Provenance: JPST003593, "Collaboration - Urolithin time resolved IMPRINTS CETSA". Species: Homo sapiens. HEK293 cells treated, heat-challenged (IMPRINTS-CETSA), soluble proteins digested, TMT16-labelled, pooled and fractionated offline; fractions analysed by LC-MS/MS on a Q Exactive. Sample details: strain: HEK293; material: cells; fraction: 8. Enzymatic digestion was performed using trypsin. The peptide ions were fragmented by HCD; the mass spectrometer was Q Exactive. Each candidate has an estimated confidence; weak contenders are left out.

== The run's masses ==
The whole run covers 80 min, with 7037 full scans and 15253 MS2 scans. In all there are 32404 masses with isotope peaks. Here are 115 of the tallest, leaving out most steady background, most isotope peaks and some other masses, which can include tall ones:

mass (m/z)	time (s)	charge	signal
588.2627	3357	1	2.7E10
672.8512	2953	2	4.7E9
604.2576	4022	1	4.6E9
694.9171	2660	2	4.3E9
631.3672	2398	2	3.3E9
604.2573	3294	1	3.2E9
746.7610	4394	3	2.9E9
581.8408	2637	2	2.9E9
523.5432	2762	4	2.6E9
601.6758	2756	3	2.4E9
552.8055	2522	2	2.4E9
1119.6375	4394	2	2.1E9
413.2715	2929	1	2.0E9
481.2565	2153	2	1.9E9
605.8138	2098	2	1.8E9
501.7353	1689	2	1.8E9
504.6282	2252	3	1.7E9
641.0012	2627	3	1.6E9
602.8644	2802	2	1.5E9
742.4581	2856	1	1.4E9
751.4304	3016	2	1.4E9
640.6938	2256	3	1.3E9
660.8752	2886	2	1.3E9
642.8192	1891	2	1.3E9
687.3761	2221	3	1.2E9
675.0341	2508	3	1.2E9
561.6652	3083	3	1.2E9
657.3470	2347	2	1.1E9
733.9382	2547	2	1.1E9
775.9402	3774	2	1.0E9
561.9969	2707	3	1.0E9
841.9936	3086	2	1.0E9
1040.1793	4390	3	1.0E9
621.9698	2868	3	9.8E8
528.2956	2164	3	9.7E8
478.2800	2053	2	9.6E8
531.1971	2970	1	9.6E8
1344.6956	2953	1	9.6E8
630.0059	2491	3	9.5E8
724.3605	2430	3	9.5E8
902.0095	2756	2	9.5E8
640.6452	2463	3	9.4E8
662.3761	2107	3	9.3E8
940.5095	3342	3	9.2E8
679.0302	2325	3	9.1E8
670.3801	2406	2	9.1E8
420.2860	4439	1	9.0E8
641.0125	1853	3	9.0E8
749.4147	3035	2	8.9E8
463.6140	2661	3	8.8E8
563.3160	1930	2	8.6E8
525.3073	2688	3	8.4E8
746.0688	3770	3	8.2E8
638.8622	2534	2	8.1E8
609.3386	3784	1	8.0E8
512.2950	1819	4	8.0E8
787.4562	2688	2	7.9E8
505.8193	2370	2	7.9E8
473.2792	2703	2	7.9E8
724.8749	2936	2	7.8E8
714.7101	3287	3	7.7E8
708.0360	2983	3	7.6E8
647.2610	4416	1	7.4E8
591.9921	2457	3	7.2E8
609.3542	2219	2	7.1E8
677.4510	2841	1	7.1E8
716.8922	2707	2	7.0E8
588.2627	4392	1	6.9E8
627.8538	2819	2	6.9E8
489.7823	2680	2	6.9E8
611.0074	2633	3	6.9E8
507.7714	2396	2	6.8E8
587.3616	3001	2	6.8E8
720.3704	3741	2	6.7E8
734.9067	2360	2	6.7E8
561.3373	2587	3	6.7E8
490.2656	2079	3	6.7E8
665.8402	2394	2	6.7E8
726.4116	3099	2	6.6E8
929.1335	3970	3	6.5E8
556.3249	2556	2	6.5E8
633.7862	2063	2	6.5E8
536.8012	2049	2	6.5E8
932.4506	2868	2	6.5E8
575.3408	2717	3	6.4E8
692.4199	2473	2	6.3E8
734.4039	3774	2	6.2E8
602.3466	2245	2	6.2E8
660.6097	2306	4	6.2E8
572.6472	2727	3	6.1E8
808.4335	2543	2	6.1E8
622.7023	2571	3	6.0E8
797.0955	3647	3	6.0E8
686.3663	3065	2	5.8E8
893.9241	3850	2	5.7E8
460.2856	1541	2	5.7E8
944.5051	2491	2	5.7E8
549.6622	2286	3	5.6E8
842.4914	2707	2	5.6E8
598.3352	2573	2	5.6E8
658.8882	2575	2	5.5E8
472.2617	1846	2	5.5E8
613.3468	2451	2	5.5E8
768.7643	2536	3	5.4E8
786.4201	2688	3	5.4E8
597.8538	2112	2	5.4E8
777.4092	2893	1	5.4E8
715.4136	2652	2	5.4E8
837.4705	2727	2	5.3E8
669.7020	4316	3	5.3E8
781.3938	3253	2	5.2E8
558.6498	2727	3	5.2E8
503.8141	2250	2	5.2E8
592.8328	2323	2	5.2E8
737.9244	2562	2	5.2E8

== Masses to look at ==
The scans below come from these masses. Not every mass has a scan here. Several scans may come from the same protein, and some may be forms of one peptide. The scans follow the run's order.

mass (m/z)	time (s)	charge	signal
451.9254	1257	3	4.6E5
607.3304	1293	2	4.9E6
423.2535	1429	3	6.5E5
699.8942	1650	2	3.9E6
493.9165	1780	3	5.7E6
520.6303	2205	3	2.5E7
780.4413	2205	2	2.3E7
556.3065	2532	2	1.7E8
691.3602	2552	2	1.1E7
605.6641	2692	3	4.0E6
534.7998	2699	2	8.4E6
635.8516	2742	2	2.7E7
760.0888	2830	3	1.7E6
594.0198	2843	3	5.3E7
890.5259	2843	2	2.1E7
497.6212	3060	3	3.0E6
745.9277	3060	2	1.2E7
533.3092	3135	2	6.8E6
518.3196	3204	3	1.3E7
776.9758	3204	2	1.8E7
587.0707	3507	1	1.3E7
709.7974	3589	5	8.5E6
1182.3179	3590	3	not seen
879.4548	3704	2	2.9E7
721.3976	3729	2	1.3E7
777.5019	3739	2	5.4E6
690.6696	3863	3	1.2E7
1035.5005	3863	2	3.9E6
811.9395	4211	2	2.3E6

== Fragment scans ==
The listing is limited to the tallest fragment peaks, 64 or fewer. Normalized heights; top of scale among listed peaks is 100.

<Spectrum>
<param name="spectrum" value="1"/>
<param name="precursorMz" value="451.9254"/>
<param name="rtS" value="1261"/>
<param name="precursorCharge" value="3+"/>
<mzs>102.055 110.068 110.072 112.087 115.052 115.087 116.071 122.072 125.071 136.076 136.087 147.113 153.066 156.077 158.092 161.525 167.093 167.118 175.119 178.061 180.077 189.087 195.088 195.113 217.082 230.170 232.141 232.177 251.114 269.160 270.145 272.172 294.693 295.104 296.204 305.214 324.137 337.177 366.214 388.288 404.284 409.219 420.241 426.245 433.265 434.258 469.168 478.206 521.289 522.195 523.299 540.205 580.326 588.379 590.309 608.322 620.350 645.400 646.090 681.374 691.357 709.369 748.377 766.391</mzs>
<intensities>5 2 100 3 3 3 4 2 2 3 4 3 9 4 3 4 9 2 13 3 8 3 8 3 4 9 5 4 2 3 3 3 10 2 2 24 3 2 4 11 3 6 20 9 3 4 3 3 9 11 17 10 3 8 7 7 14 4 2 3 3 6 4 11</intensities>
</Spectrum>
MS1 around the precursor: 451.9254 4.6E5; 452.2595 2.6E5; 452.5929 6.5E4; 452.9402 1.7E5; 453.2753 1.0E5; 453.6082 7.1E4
Identified fragments: imm H = 110.072, tag ion = 305.214, b1 = 420.241, b5 = 766.391, y2²⁺ = 294.693, b2 = 521.289, GH-CO internal = 167.093, y2 = 588.379, GH internal = 195.088, b3 = 608.322, b3-H2O = 590.309, b4 = 709.369, y3 = 645.400, b5-H2O = 748.377, b4-H2O = 691.357, a4 = 681.374, a3 = 580.326, TS internal = 189.087
Likeliest peptide: (+304.21)-DTSTGHK(+304.21)
How sure: firm, 98%

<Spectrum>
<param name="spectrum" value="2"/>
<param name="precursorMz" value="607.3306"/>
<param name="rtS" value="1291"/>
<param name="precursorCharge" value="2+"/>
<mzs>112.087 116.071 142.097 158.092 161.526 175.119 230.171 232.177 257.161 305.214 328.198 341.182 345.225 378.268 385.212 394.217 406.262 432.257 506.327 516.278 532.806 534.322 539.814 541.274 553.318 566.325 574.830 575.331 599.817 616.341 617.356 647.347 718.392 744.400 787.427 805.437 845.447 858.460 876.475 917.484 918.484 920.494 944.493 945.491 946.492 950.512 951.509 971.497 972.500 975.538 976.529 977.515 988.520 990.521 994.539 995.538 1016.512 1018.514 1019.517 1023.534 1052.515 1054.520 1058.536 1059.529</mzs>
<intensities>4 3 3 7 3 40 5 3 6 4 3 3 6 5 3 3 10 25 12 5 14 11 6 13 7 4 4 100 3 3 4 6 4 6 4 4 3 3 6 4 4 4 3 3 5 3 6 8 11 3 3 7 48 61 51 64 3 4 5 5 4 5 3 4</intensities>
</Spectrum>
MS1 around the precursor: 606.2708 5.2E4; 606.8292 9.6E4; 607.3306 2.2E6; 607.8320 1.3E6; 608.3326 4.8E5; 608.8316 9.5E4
Identified fragments: parent-CH4SO²⁺ = 575.331, y1 = 175.119, y4 = 432.257, a2 = 506.327, b2 = 534.322, b1 = 406.262, y1-NH3 = 158.092, y2-NH3 = 257.161, y7-CH4SO = 744.400, b6-CH4SO = 876.475, y3 = 345.225, y5-NH3 = 516.278, a1 = 378.268, b5-CH4SO = 805.437, tag ion = 305.214, imm R-NH3 = 112.087, b3-CH4SO = 617.356, y6-CH4SO = 616.341, y3-NH3 = 328.198, b7-CH4SO = 975.538
Likeliest peptide: (+304.21)-TQM(+15.99)TSAVR
How sure: firm, 99%

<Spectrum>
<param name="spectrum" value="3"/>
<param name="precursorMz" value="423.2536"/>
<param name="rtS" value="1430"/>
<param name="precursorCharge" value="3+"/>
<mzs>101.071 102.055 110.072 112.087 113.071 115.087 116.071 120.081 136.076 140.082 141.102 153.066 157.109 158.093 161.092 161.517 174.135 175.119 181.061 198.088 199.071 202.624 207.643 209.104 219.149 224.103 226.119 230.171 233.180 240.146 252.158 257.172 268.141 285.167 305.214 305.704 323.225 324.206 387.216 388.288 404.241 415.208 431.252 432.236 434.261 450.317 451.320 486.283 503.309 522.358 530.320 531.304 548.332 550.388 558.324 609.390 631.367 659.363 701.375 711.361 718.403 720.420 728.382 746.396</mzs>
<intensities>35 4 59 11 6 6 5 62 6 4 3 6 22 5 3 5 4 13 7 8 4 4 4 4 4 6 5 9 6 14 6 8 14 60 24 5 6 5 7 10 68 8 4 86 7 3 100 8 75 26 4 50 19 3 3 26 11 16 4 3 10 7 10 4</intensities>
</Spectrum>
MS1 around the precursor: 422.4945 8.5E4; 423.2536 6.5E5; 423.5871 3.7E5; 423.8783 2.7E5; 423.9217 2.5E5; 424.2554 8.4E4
Identified fragments: y1 = 451.320, b3 = 432.236, a4 = 503.309, a3 = 404.241, imm F = 120.081, b2 = 285.167, b4 = 531.304, imm Q = 101.071, y3 = 609.390, y2 = 522.358, tag ion = 305.214, b5 = 659.363, b2-NH3 = 268.141, imm R-NH3 = 112.087, a5 = 631.367, b6-H2O = 728.382, a6 = 718.403, a2 = 257.172, b3-NH3 = 415.208, y4-NH3 = 720.420, b6 = 746.396
Likeliest peptide: RQFVQSAK(+304.21)
How sure: firm, 99%

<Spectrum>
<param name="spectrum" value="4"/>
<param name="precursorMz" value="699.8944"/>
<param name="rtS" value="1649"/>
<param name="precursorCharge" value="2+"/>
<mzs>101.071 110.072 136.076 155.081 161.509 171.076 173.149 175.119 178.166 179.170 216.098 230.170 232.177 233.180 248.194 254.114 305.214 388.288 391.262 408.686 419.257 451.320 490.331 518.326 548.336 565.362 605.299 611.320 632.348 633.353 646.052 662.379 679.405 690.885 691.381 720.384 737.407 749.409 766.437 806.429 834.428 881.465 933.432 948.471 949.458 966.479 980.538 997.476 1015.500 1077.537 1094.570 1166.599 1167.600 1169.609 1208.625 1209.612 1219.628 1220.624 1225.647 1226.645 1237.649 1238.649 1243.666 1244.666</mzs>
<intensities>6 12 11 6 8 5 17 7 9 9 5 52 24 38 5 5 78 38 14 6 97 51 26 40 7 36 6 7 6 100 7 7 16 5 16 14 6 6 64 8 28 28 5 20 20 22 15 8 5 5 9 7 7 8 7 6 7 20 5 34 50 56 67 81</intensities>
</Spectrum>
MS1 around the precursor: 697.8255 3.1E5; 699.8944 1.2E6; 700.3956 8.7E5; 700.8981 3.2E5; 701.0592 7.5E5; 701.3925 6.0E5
Identified fragments: b3 = 633.353, b1 = 419.257, tag ion = 305.214, y4 = 766.437, y1 = 451.320, b2 = 518.326, y2 = 565.362, b5 = 834.428, y5 = 881.465, a2 = 490.331, b6 = 948.471, parent-NH3²⁺ = 691.381, y3 = 679.405, y6 = 980.538, a1 = 391.262, b4 = 720.384, a5 = 806.429, y2-NH3 = 548.336, y3-NH3 = 662.379, y4-NH3 = 749.409, parent-H2O²⁺ = 690.885
Likeliest peptide: (+304.21)-NVDSNNK(+304.21)
How sure: firm, 99%

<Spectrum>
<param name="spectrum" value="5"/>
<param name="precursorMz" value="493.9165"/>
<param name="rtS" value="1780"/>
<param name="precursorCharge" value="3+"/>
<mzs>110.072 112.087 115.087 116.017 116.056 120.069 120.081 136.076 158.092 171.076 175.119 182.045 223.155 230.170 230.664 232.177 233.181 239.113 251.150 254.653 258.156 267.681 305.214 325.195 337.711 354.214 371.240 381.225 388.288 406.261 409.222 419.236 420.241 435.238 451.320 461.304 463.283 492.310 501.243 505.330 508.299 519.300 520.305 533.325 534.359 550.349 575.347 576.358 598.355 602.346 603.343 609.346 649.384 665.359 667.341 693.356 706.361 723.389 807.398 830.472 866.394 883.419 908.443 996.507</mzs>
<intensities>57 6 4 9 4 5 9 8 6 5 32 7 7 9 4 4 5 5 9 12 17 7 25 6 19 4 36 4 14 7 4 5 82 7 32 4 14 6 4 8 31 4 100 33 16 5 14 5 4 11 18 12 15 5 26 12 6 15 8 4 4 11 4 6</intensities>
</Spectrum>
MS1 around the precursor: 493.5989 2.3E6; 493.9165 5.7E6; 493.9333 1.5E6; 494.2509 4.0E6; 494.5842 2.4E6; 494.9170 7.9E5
Identified fragments: b1 = 420.241, imm H = 110.072, y3-CH4SO = 371.240, b2 = 533.325, y1 = 175.119, y4-CH4SO = 508.299, tag ion = 305.214, y2-CH4SO = 258.156, y6-CH4SO = 723.389, y5-CH4SO = 609.346, b3 = 693.356, y7-CH4SO = 883.419, b4 = 807.398, a2 = 505.330, y3 = 435.238, y1-NH3 = 158.092, imm R-NH3 = 112.087, y8-CH4SO = 996.507, a3 = 665.359, b5 = 908.443
Likeliest peptide: (+304.21)-DLC(+57.02)NTHLM(+15.99)R
How sure: firm, 99%

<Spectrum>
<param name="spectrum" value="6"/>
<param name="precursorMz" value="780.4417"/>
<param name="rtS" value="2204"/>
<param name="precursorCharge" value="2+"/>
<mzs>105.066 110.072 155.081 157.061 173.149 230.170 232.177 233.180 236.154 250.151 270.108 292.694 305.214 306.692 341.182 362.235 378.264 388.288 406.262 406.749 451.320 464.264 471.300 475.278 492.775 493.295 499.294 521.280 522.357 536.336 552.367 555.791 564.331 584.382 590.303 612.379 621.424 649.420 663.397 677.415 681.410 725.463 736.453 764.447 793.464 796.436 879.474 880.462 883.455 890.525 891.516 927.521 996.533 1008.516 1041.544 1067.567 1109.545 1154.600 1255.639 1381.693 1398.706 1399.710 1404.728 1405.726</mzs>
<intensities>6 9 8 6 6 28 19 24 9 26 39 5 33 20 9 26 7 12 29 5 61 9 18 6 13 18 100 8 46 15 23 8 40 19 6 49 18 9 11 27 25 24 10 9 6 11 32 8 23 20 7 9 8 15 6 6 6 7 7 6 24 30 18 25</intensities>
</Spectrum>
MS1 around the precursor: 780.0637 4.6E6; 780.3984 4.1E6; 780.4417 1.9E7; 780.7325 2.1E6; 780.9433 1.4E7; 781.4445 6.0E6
Identified fragments: y1 = 451.320, b3 = 564.331, tag ion = 305.214, b6 = 879.474, b1 = 406.262, b4 = 677.415, y3 = 681.410, y2 = 552.367, b2 = 493.295, b7 = 1008.516, a3 = 536.336, y3-H2O = 663.397, y4 = 796.436, a5 = 736.453, b5 = 764.447, a4 = 649.420, a1 = 378.264
Likeliest peptide: (+304.21)-TSALSDETK(+304.21)
How sure: firm, 99%

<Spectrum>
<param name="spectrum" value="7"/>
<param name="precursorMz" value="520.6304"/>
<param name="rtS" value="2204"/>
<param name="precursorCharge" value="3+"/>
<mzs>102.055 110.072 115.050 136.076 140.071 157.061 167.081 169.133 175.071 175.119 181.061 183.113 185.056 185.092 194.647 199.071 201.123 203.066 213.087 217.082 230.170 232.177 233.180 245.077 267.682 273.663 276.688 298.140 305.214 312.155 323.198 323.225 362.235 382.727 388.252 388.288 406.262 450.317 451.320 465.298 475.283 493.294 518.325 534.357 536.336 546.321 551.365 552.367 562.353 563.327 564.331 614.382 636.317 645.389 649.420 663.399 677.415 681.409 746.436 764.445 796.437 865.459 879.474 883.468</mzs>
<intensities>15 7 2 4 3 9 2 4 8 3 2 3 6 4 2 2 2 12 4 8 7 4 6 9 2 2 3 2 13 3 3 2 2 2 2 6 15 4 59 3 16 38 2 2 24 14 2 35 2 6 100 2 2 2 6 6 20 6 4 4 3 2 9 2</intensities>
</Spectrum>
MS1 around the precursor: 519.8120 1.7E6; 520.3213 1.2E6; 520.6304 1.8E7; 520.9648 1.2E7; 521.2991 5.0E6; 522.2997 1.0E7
The same neutral mass as scan 6, in a different charge state and at about the same time. Recurring here: that scan's b3, b4, b5, b6, y1, y2, y3 and y4.
Identified fragments: b3 = 564.331, y1 = 451.320, b2 = 493.294, y2 = 552.367, a3 = 536.336, b4 = 677.415, b2-H2O = 475.283, imm E = 102.055, b1 = 406.262, b3-H2O = 546.321, tag ion = 305.214, SD internal = 203.066, b6 = 879.474, DE internal = 245.077, DE-CO internal = 217.082, SD-CO internal = 175.071, y3-H2O = 663.399, a4 = 649.420, SD-H2O internal = 185.056, y3 = 681.409, b5-H2O = 746.436, b5 = 764.445, a2 = 465.298, y4 = 796.437, y2²⁺ = 276.688, LS-H2O internal = 183.113, LS internal = 201.123, y2-H2O = 534.357, y5 = 883.468, y5-H2O = 865.459, y2-H2O²⁺ = 267.682
Likeliest peptide: (+304.21)-TSALSDETK(+304.21)
How sure: firm, 99%

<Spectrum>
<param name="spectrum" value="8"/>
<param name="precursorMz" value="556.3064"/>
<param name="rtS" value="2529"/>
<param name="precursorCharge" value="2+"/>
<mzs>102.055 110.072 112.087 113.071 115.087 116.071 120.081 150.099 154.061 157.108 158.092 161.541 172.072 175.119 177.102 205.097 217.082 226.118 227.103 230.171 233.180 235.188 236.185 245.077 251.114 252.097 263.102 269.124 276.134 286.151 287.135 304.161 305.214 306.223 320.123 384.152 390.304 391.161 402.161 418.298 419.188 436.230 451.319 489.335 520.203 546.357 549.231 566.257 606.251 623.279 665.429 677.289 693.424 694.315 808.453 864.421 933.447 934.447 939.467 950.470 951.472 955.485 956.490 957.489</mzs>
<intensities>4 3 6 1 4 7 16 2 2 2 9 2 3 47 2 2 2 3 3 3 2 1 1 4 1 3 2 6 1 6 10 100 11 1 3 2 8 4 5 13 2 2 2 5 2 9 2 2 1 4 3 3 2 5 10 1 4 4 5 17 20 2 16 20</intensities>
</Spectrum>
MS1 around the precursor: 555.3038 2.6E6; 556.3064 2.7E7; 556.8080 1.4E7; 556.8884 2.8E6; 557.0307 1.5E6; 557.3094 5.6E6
Identified fragments: y2 = 304.161, y1 = 175.119, imm F = 120.081, b1 = 418.298, tag ion = 305.214, b5 = 808.453, y2-NH3 = 287.135, b3 = 546.357, y1-NH3 = 158.092, a1 = 390.304, imm R-NH3 = 112.087, y2-H2O = 286.151, y3-NH3 = 402.161, y6 = 694.315, b2 = 489.335, imm E = 102.055, DE internal = 245.077, AGFD internal = 391.161, y5 = 623.279, GFD internal = 320.123, y6-NH3 = 677.289, a4 = 665.429, GF-CO internal = 177.102, FD internal = 263.102, b4 = 693.424, DE-CO internal = 217.082, y3 = 419.188, y1-H2O = 157.108, y4-NH3 = 549.231, y4 = 566.257, GF internal = 205.097, y5-NH3 = 606.251, AGF internal = 276.134
Likeliest peptide: (+304.21)-IAGFDER
How sure: firm, 99%

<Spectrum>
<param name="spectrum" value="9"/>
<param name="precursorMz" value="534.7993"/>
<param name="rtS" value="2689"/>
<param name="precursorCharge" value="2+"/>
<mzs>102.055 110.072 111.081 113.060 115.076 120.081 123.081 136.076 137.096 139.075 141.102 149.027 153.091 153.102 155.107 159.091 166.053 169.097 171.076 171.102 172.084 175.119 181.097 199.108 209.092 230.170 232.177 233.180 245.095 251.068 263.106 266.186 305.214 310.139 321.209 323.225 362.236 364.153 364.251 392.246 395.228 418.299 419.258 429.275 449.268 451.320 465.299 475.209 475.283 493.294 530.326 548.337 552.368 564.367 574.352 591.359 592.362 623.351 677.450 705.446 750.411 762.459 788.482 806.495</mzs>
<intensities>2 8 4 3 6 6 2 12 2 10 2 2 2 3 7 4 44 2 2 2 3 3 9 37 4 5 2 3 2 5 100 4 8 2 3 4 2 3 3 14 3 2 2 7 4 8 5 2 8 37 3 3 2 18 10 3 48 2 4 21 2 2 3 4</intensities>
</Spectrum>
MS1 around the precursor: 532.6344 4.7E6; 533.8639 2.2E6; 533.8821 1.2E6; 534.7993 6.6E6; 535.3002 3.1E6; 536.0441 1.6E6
Identified fragments: y2 = 263.106, b3 = 592.362, y1 = 166.053, b2 = 493.294, y2-CH4SO = 199.108, b4 = 705.446, a3 = 564.367, b1 = 392.246, b3-H2O = 574.352, b2-H2O = 475.283, tag ion = 305.214, a2 = 465.299, a4 = 677.450, b5 = 806.495, b5-H2O = 788.482, y3 = 364.153, a1 = 364.251, y2-H2O = 245.095, y1-CH4SO = 102.055
Likeliest peptide: (+304.21)-STVLTPM(+15.99)
How sure: firm, 99%

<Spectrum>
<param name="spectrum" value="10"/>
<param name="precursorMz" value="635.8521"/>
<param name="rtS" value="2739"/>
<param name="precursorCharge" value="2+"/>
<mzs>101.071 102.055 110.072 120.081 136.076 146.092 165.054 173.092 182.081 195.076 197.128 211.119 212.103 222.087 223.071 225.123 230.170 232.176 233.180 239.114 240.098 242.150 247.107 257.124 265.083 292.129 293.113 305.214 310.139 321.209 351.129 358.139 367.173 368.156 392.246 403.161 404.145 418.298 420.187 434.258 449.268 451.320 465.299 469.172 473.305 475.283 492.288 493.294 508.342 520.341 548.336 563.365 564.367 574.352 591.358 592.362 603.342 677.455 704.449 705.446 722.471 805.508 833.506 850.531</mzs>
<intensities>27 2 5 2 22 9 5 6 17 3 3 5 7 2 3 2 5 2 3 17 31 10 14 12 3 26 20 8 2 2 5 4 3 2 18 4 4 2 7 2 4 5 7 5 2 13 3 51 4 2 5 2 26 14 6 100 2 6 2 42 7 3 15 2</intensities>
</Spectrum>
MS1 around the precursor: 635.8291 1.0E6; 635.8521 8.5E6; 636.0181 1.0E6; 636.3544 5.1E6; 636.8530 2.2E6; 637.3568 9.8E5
Identified fragments: b3 = 592.362, b2 = 493.294, b4 = 705.446, imm Q = 101.071, a3 = 564.367, y2-H2O = 292.129, imm Y = 136.076, y2-NH3 = 293.113, b1 = 392.246, y1 = 182.081, b5 = 833.506, b3-H2O = 574.352, b2-H2O = 475.283, QQ internal = 257.124, LQ internal = 242.150, tag ion = 305.214, y3-H2O = 420.187, a2 = 465.299, a4 = 677.455, a5 = 805.508, y2 = 310.139
Likeliest peptide: (+304.21)-STVLQQQY
How sure: firm, 99%

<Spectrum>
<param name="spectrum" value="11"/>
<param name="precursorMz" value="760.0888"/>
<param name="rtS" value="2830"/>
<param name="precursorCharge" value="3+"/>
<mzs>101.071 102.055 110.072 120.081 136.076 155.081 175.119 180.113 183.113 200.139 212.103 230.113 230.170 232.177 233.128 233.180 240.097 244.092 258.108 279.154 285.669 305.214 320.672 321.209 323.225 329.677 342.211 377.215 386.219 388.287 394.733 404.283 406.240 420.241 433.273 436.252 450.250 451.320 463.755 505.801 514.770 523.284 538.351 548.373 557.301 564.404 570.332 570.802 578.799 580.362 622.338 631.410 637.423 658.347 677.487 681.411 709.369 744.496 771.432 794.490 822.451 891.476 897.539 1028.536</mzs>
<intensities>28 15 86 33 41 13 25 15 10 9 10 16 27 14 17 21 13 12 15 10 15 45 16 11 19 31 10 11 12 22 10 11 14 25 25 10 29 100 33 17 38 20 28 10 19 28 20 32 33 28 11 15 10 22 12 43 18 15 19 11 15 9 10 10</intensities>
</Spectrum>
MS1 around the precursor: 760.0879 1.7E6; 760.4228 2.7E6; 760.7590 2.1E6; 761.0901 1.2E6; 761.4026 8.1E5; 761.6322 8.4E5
Identified fragments: y1 = 451.320, imm H = 110.072, tag ion = 305.214, y3 = 681.411, b6²⁺ = 514.770, b7²⁺ = 578.799, b3²⁺ = 329.677, b5²⁺ = 450.250, imm Q = 101.071, y2 = 580.362, b1 = 420.241, b3 = 658.347, b4 = 771.432, b2 = 557.301, b3-H2O²⁺ = 320.672, imm E = 102.055, b4²⁺ = 386.219, y4 = 794.490, b4-H2O²⁺ = 377.215, b6 = 1028.536, b2²⁺ = 279.154
Likeliest peptide: (+304.21)-N(+0.98)HTLQEQVTQLTEK(+304.21)
How sure: firm, 99%

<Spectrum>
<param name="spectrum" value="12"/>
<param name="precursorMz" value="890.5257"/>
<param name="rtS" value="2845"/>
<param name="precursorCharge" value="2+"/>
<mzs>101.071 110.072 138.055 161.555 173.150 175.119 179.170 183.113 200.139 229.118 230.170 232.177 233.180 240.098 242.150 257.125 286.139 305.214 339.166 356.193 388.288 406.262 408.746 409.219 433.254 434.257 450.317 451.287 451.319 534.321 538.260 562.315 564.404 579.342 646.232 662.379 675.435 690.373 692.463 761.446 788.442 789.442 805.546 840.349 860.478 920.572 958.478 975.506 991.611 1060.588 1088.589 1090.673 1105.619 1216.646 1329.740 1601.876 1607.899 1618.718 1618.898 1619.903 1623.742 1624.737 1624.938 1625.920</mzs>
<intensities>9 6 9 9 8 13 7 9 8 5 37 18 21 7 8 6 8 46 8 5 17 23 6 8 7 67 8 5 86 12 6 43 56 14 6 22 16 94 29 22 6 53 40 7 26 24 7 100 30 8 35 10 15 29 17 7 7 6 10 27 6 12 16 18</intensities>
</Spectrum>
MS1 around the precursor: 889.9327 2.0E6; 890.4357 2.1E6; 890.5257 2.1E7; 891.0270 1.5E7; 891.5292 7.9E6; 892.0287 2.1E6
Identified fragments: b6 = 975.506, b3 = 690.373, y1 = 451.319, b1 = 434.257, y2 = 564.404, b4 = 789.442, tag ion = 305.214, b2 = 562.315, y4 = 805.546, b7 = 1088.589, y6 = 991.611, b8 = 1216.646, y3 = 692.463, b5 = 860.478, y5 = 920.572, a1 = 406.262, a3 = 662.379, a4 = 761.446, b9 = 1329.740, y3-NH3 = 675.435, a2 = 534.321, y7 = 1090.673, imm Q = 101.071, LQ internal = 242.150, a7 = 1060.588, VAD internal = 286.139, b6-NH3 = 958.478, QQ internal = 257.125, DL internal = 229.118, QQV internal = 356.193
Likeliest peptide: (+304.21)-EQQVADLQLK(+304.21)
How sure: firm, 99%

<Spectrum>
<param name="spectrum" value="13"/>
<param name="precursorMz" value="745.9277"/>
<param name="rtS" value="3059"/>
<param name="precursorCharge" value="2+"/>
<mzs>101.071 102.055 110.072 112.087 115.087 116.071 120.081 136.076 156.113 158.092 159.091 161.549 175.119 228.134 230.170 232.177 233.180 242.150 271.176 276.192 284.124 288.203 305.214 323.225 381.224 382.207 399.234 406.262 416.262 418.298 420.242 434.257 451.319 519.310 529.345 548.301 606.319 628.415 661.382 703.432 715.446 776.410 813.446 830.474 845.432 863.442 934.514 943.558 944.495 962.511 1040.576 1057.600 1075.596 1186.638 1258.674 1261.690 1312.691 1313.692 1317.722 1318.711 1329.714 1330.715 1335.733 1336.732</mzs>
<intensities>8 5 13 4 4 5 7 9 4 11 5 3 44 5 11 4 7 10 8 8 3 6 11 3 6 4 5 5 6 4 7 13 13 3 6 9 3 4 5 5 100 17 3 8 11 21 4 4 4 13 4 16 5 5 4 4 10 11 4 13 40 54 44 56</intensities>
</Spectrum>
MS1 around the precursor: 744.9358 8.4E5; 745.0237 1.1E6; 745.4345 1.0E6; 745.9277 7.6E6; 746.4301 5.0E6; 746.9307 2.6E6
Identified fragments: y6 = 715.446, y1 = 175.119, b5 = 863.442, b4 = 776.410, y9 = 1057.600, b1 = 434.257, b6 = 962.511, tag ion = 305.214, b5-H2O = 845.432, y1-NH3 = 158.092, IQ internal = 242.150, b2 = 548.301, imm Q = 101.071, y7 = 830.474, y2-NH3 = 271.176, y2 = 288.203, y3 = 416.262, y4 = 529.345, y3-NH3 = 399.234, b7 = 1075.596, a1 = 406.262, imm E = 102.055, NL internal = 228.134, b3 = 661.382, b8-NH3 = 1186.638, y8 = 943.558, b6-H2O = 944.495, y9-NH3 = 1040.576, a6 = 934.514, imm R-NH3 = 112.087, y5 = 628.415, y7-NH3 = 813.446
Likeliest peptide: (+304.21)-ENLDSVIQIR
How sure: firm, 99%

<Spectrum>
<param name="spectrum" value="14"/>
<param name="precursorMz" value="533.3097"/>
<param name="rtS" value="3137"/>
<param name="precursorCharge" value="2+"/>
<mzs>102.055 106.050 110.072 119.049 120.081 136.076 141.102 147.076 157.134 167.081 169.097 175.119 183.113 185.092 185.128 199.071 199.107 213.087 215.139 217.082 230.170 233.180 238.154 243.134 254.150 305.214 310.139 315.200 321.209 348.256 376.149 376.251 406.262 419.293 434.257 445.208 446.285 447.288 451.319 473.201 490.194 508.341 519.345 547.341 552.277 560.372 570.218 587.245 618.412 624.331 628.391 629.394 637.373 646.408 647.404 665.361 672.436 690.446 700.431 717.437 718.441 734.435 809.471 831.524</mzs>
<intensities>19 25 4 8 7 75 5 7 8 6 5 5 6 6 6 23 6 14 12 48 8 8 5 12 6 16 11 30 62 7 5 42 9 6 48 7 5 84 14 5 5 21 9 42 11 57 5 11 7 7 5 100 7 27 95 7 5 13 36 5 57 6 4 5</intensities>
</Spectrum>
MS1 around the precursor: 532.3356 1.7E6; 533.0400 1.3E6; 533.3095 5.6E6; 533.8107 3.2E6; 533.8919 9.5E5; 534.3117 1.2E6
Identified fragments: b4-H2O = 629.394, b4 = 647.404, b2 = 447.288, b3 = 560.372, b5 = 718.441, y2-H2O = 217.082, b1 = 376.251, b5-H2O = 700.431, y1 = 106.050, imm E = 102.055, tag ion = 305.214, a5 = 690.446, LE-CO internal = 215.139, LE internal = 243.134, AL-CO internal = 157.134, a1 = 348.256, AL internal = 185.128, a2 = 419.293, b6 = 831.524
Likeliest peptide: (+304.21)-AALSALES
How sure: firm, 99%

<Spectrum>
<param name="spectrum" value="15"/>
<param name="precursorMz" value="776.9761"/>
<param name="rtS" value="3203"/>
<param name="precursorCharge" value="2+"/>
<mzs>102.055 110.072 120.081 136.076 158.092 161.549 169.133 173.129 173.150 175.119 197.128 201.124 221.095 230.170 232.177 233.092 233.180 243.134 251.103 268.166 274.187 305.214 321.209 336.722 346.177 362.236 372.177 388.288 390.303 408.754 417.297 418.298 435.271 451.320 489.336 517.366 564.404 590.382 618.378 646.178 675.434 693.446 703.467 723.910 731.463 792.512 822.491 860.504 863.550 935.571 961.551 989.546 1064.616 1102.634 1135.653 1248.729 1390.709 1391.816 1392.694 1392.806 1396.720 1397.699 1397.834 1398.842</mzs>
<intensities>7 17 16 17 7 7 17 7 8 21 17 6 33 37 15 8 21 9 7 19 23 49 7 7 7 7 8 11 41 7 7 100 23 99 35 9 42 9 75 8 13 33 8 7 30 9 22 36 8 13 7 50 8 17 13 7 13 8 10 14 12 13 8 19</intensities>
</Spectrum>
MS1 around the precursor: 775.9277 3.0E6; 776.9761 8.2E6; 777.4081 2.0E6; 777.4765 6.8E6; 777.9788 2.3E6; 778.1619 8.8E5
Identified fragments: b1 = 418.298, y1 = 451.320, b3 = 618.378, b6 = 989.546, tag ion = 305.214, y2 = 564.404, a1 = 390.303, b5 = 860.504, b2 = 489.336, y3 = 693.446, b4 = 731.463, y4 = 822.491, b7 = 1102.634, y5 = 935.571, y3-H2O = 675.434, y7 = 1135.653, a3 = 590.382, EI internal = 243.134, a4 = 703.467, y6 = 1064.616, EIE internal = 372.177, a6 = 961.551, imm E = 102.055
Likeliest peptide: (+304.21)-LAEIEEIK(+304.21)
How sure: firm, 99%

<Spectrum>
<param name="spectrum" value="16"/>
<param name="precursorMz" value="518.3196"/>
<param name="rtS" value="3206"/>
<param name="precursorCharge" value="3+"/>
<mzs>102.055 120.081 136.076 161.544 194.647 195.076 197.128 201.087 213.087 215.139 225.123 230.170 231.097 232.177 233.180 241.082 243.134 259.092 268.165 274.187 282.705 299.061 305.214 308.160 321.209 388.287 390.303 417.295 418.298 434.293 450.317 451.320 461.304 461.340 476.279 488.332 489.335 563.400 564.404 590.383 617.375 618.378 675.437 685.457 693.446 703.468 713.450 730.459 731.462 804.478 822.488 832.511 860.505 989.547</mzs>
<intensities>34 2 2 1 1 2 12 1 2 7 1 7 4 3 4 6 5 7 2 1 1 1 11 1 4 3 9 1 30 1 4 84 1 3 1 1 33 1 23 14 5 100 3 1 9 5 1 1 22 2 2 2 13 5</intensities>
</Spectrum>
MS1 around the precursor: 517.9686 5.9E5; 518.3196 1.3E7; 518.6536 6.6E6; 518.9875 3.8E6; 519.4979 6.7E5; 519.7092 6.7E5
The same neutral mass as scan 15, in a different charge state and at about the same time. Shared peaks include that scan's b3, b4, b5, b6, y1, y2, y3 and y4.
Identified fragments: b3 = 618.378, y1 = 451.320, imm E = 102.055, b2 = 489.335, b1 = 418.298, y2 = 564.404, b4 = 731.462, a3 = 590.383, b5 = 860.505, tag ion = 305.214, a1 = 390.303, y3 = 693.446, EI-CO internal = 215.139, EE internal = 259.092, EE-H2O internal = 241.082, b6 = 989.547, EI internal = 243.134, a4 = 703.468, EE-CO internal = 231.097, y3-H2O = 675.437, a2 = 461.340, y4 = 822.488, a5 = 832.511, y4-H2O = 804.478, y2²⁺ = 282.705, AE internal = 201.087, EI-H2O internal = 225.123, y1-NH3 = 434.293, b4-H2O = 713.450
Likeliest peptide: (+304.21)-LAEIEEIK(+304.21)
How sure: firm, 99%

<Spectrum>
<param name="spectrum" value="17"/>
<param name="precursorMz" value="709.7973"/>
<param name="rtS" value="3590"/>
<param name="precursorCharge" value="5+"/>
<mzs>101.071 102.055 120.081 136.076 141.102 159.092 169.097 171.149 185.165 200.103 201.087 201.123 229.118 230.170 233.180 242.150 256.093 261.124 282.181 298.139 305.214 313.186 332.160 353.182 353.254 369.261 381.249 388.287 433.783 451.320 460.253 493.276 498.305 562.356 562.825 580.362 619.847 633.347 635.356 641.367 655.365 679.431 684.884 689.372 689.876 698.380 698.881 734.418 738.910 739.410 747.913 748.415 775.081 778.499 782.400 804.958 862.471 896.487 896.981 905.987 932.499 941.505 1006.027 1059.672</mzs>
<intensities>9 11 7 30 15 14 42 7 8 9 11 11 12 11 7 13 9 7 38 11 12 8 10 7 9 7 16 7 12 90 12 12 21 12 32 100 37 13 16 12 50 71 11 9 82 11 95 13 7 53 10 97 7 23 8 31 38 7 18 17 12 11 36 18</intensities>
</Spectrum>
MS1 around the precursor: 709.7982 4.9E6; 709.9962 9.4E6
Identified fragments: y2 = 580.362, b8²⁺ = 748.415, b7²⁺ = 698.881, y1 = 451.320, b7-H2O²⁺ = 689.876, y3 = 679.431, b8-H2O²⁺ = 739.410, b6²⁺ = 655.365, PA internal = 169.097, PAL internal = 282.181, b10²⁺ = 862.471, b5²⁺ = 619.847, b13²⁺ = 1006.027, b4²⁺ = 562.825, b9²⁺ = 804.958, imm Y = 136.076, y4 = 778.499, b3²⁺ = 498.305, y7 = 1059.672, b11-H2O²⁺ = 896.981, b11²⁺ = 905.987, PALV internal = 381.249, PA-CO internal = 141.102, LQ internal = 242.150, b12-H2O²⁺ = 932.499, ID internal = 229.118, tag ion = 305.214, b2²⁺ = 433.783, y2-H2O = 562.356, ID-CO internal = 201.123, AE internal = 201.087, imm E = 102.055, b12²⁺ = 941.505, AYP internal = 332.160, imm Q = 101.071, QA internal = 200.103, LQA internal = 313.186, b1²⁺ = 369.261, YP internal = 261.124
Likeliest peptide: (+304.21)-K(+304.21)EEENASVIDSAELQAYPALVVEK(+304.21)
How sure: firm, 99%

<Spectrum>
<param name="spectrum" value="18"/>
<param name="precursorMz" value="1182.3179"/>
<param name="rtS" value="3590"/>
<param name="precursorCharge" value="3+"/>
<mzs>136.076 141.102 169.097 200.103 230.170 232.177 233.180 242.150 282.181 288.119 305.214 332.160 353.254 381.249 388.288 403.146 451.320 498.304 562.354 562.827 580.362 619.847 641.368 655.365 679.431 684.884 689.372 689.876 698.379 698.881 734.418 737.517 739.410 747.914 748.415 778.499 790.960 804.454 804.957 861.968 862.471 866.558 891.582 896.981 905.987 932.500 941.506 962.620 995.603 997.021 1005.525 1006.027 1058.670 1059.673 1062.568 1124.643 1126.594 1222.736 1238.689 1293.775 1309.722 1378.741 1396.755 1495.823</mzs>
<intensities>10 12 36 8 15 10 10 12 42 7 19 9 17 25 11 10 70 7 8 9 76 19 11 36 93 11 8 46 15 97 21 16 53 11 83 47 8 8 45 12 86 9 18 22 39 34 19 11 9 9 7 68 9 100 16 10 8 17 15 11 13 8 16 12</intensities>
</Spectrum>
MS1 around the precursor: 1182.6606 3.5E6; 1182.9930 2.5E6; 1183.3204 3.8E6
The same neutral mass as scan 17, at another charge and at about the same time. Recurring here: scan 17's b11²⁺, b12²⁺, b13²⁺, y1, y2, y3, y4 and y7.
Identified fragments: y7 = 1059.673, b7²⁺ = 698.881, y3 = 679.431, b10²⁺ = 862.471, b8²⁺ = 748.415, y2 = 580.362, y1 = 451.320, b13²⁺ = 1006.027, b8-H2O²⁺ = 739.410, y4 = 778.499, b7-H2O²⁺ = 689.876, b9²⁺ = 804.957, PAL internal = 282.181, b11²⁺ = 905.987, PA internal = 169.097, b6²⁺ = 655.365, b12-H2O²⁺ = 932.500, PALV internal = 381.249, b11-H2O²⁺ = 896.981, b12²⁺ = 941.506, tag ion = 305.214, b5²⁺ = 619.847, y5 = 891.582, y8 = 1222.736, b14²⁺ = 1062.568, b7 = 1396.755, b1 = 737.517, b5 = 1238.689, b6 = 1309.722, b8 = 1495.823, LQ internal = 242.150, PA-CO internal = 141.102, y6 = 962.620, y9 = 1293.775, b4 = 1124.643, imm Y = 136.076, DSAE internal = 403.146, b13-H2O²⁺ = 997.021, AYP internal = 332.160, b3 = 995.603, b2 = 866.558, b4²⁺ = 562.827, b15²⁺ = 1126.594, QA internal = 200.103, y2-H2O = 562.354, b7-H2O = 1378.741, SAE internal = 288.119, b3²⁺ = 498.304
Likeliest peptide: (+304.21)-K(+304.21)EEENASVIDSAELQAYPALVVEK(+304.21)
How sure: firm, 99%

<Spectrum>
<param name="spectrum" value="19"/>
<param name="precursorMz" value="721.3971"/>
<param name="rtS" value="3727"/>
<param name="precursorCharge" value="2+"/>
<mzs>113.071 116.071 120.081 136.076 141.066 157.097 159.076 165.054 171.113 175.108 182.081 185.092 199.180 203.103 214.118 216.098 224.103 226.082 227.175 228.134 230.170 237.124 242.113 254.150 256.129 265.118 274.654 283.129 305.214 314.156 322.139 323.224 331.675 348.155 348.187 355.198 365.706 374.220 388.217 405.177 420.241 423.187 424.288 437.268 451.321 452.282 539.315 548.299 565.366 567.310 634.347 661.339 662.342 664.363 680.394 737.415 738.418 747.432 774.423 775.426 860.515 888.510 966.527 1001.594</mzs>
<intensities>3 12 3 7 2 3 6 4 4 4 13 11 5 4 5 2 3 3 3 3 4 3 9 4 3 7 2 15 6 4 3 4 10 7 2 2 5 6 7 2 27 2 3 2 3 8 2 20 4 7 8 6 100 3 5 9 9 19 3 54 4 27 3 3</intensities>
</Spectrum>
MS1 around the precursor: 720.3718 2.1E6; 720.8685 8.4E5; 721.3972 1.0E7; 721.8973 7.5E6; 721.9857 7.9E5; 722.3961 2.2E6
Identified fragments: b3 = 662.342, b4 = 775.426, b1 = 420.241, b5 = 888.510, b2 = 548.299, a4 = 747.432, y2 = 283.129, y1 = 182.081, TT-H2O internal = 185.092, a3 = 634.347, imm Y = 136.076, y2-H2O = 265.118, tag ion = 305.214, GT internal = 159.076, IL-CO internal = 199.180, TT internal = 203.103, TT-CO internal = 175.108, LG internal = 171.113, a5 = 860.515, IL internal = 227.175, b6 = 1001.594, NI internal = 228.134, GT-H2O internal = 141.066, y4-H2O = 423.187
Likeliest peptide: (+304.21)-DQNILLGTTY
How sure: firm, 99%

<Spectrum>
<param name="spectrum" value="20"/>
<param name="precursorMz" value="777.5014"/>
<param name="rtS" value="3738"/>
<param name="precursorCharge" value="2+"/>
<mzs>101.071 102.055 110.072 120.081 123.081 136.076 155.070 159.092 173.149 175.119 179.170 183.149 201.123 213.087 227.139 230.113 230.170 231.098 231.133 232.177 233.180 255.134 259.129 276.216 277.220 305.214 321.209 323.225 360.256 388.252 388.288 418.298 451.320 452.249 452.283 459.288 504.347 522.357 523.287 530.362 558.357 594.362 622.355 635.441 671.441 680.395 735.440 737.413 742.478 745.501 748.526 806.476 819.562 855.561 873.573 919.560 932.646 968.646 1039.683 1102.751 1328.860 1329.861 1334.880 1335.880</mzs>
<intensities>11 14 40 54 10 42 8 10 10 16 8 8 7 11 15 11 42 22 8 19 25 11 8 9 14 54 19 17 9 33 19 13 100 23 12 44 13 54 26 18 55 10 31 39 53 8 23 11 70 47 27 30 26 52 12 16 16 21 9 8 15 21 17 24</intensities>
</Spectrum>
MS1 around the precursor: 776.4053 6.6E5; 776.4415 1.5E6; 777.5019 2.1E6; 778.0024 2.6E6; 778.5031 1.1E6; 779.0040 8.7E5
Identified fragments: y1 = 451.320, b5-CH4SO = 742.478, b3-CH4SO = 558.357, y2 = 522.357, tag ion = 305.214, b4-CH4SO = 671.441, b6-CH4SO = 855.561, parent-CH4SO²⁺ = 745.501, b2-CH4SO = 459.288, y3 = 635.441, b3 = 622.355, b5 = 806.476, y4 = 748.526, y5 = 819.562, b2 = 523.287, b1 = 452.249, b4 = 735.440, b7-CH4SO = 968.646, y6 = 932.646, b6 = 919.560, y2-H2O = 504.347, a3 = 594.362, b8-CH4SO = 1039.683, y8 = 1102.751
Likeliest peptide: (+304.21)-M(+15.99)AVLALLAK(+304.21)
How sure: firm, 99%

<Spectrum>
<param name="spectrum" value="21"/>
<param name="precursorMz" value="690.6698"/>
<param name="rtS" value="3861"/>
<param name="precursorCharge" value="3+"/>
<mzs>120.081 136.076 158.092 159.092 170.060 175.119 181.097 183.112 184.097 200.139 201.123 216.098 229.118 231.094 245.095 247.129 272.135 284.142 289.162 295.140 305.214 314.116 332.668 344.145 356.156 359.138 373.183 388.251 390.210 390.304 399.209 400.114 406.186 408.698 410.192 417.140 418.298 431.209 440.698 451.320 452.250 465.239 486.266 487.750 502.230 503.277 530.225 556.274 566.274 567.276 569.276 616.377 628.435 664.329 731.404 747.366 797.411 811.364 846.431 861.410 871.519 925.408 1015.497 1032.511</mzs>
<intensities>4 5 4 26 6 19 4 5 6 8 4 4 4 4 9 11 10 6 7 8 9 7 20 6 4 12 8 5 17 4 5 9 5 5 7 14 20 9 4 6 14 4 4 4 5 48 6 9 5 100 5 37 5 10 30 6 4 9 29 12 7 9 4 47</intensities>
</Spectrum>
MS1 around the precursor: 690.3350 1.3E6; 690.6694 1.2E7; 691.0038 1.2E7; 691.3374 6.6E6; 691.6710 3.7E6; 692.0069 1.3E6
Identified fragments: b2 = 567.276, b2-CH4SO = 503.277, y8 = 1032.511, y5 = 616.377, y6 = 731.404, y7 = 846.431, imm W = 159.092, y1 = 175.119, y3 = 390.210, b1 = 452.250, WDD internal = 417.140, b5-CH4SO = 861.410, PM(+15.99)N internal = 359.138, b3 = 664.329, y2-NH3 = 272.135, tag ion = 305.214, b5 = 925.408, PM(+15.99) internal = 245.095, b4 = 811.364, y3-NH3 = 373.183, y2 = 289.162, IWDD internal = 530.225, b4-CH4SO = 747.366, DDI internal = 344.145, y1-NH3 = 158.092, DI-CO internal = 201.123, DI internal = 229.118, y4-NH3 = 486.266, TN internal = 216.098
Likeliest peptide: (+304.21)-M(+15.99)DPM(+15.99)NIWDDIITNR
How sure: firm, 99%

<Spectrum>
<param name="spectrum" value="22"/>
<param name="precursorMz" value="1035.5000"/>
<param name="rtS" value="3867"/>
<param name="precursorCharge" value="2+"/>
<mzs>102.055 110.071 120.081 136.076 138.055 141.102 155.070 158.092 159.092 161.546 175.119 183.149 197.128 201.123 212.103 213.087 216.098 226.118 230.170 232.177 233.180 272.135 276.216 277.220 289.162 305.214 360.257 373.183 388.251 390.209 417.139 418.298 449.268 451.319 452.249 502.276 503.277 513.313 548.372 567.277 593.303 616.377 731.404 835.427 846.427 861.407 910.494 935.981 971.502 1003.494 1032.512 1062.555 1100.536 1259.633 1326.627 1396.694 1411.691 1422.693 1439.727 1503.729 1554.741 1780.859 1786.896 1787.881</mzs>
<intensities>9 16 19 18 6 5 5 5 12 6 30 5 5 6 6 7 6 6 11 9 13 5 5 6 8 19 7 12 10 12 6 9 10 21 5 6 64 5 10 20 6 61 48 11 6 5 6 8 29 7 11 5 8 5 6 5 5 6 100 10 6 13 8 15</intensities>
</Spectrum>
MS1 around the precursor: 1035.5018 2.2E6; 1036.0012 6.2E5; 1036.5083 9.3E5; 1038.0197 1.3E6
Same neutral mass as scan 21, at another charge and at about the same time. Recurring here: that scan's b2, y1, y2, y3, y5, y6, y7 and y8.
Identified fragments: y12-CH4SO = 1439.727, b2-CH4SO = 503.277, y5 = 616.377, y6 = 731.404, y1 = 175.119, b2 = 567.277, tag ion = 305.214, imm W = 159.092, y3-NH3 = 373.183, y3 = 390.209, y8 = 1032.512, y12 = 1503.729, y2 = 289.162, y7 = 846.427, WDD internal = 417.139, b1 = 452.249, y10 = 1259.633, b5-CH4SO = 861.407, y2-NH3 = 272.135, y1-NH3 = 158.092
Likeliest peptide: (+304.21)-M(+15.99)DPM(+15.99)NIWDDIITNR
How sure: firm, 99%

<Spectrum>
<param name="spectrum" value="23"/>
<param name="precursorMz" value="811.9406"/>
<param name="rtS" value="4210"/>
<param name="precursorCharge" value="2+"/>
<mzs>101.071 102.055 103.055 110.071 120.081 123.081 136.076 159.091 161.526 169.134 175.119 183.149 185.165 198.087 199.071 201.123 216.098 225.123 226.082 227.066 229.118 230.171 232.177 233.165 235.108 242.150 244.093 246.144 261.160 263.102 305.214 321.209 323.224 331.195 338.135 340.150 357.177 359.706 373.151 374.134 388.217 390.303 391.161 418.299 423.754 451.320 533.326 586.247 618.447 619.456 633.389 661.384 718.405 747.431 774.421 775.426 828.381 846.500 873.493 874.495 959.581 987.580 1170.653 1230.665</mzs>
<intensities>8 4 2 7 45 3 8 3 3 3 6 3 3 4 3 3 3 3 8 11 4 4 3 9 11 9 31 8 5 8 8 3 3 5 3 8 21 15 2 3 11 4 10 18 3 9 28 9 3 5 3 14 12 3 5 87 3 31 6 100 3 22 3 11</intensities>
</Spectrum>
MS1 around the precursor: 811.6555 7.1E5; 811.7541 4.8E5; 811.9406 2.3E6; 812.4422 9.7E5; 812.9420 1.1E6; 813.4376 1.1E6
Identified fragments: b6 = 874.495, b5 = 775.426, imm F = 120.081, a6 = 846.500, DQ internal = 244.093, b2 = 533.326, b7 = 987.580, IQD internal = 357.177, b1 = 418.299, b3 = 661.384, b4 = 718.405, b9 = 1230.665, DF-CO internal = 235.108, QDF internal = 391.161, FI-CO internal = 233.165, IQ internal = 242.150, imm Q = 101.071, DF internal = 263.102, tag ion = 305.214, y2 = 246.144, FI internal = 261.160, a1 = 390.303, y2-NH3 = 229.118, a3 = 633.389, a7 = 959.581, a5 = 747.431, DQ-CO internal = 216.098
Likeliest peptide: (+304.21)-LDQGGVIQDFIN
How sure: firm, 99%

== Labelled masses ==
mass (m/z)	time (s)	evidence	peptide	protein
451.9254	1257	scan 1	(+304.21)-DTSTGHK(+304.21)	PRKDC
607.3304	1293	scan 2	(+304.21)-TQM(+15.99)TSAVR	PRKDC
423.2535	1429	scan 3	RQFVQSAK(+304.21)	TLN1
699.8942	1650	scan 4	(+304.21)-NVDSNNK(+304.21)	PRKDC
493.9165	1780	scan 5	(+304.21)-DLC(+57.02)NTHLM(+15.99)R	PRKDC
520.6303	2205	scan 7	(+304.21)-TSALSDETK(+304.21)	PRKDC
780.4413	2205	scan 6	(+304.21)-TSALSDETK(+304.21)	PRKDC
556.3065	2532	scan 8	(+304.21)-IAGFDER	PRKDC
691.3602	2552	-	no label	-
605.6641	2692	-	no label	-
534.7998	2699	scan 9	(+304.21)-STVLTPM(+15.99)	PRKDC
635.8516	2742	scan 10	(+304.21)-STVLQQQY	TLN1
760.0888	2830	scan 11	(+304.21)-N(+0.98)HTLQEQVTQLTEK(+304.21)	EEA1
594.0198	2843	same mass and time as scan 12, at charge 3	(+304.21)-EQQVADLQLK(+304.21)	EEA1
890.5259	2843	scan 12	(+304.21)-EQQVADLQLK(+304.21)	EEA1
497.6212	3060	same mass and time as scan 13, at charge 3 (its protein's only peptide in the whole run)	(+304.21)-ENLDSVIQIR	FKBPL (rests on one peptide)
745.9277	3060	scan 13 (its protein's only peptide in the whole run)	(+304.21)-ENLDSVIQIR	FKBPL (rests on one peptide)
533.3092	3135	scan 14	(+304.21)-AALSALES	PRKDC
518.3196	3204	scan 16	(+304.21)-LAEIEEIK(+304.21)	EEA1
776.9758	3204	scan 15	(+304.21)-LAEIEEIK(+304.21)	EEA1
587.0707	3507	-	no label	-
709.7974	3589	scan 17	(+304.21)-K(+304.21)EEENASVIDSAELQAYPALVVEK(+304.21)	PRKDC
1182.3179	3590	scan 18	(+304.21)-K(+304.21)EEENASVIDSAELQAYPALVVEK(+304.21)	PRKDC
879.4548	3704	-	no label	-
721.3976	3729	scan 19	(+304.21)-DQNILLGTTY	PRKDC
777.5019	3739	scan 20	(+304.21)-M(+15.99)AVLALLAK(+304.21)	PRKDC
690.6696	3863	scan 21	(+304.21)-M(+15.99)DPM(+15.99)NIWDDIITNR	PRKDC
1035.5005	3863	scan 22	(+304.21)-M(+15.99)DPM(+15.99)NIWDDIITNR	PRKDC
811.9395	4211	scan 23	(+304.21)-LDQGGVIQDFIN	PRKDC

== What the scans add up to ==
- Scans 1, 2, 4, 5, 6, 7, 8, 9, 14, 17, 18, 19, 20, 21, 22 and 23: 13 peptides of DNA-dependent protein kinase catalytic subunit (PRKDC, P78527). These scans cover residues 206-213, 311-318, 351-357, 802-810, 1362-1370, 1643-1651, 2599-2605, 3173-3186, 3325-3334, 3426-3449, 3544-3550, 3562-3573 and 3719-3725 of its 4128 residues.
- Scans 3 and 10: 2 peptides of Talin-1 (TLN1, Q9Y490). These scans cover residues 429-436 and 1523-1530 of its 2541 residues.
- Scans 11, 12, 15 and 16: 3 peptides of Early endosome antigen 1 (EEA1, Q15075). These scans cover residues 452-461, 570-583 and 1126-1133 of its 1411 residues.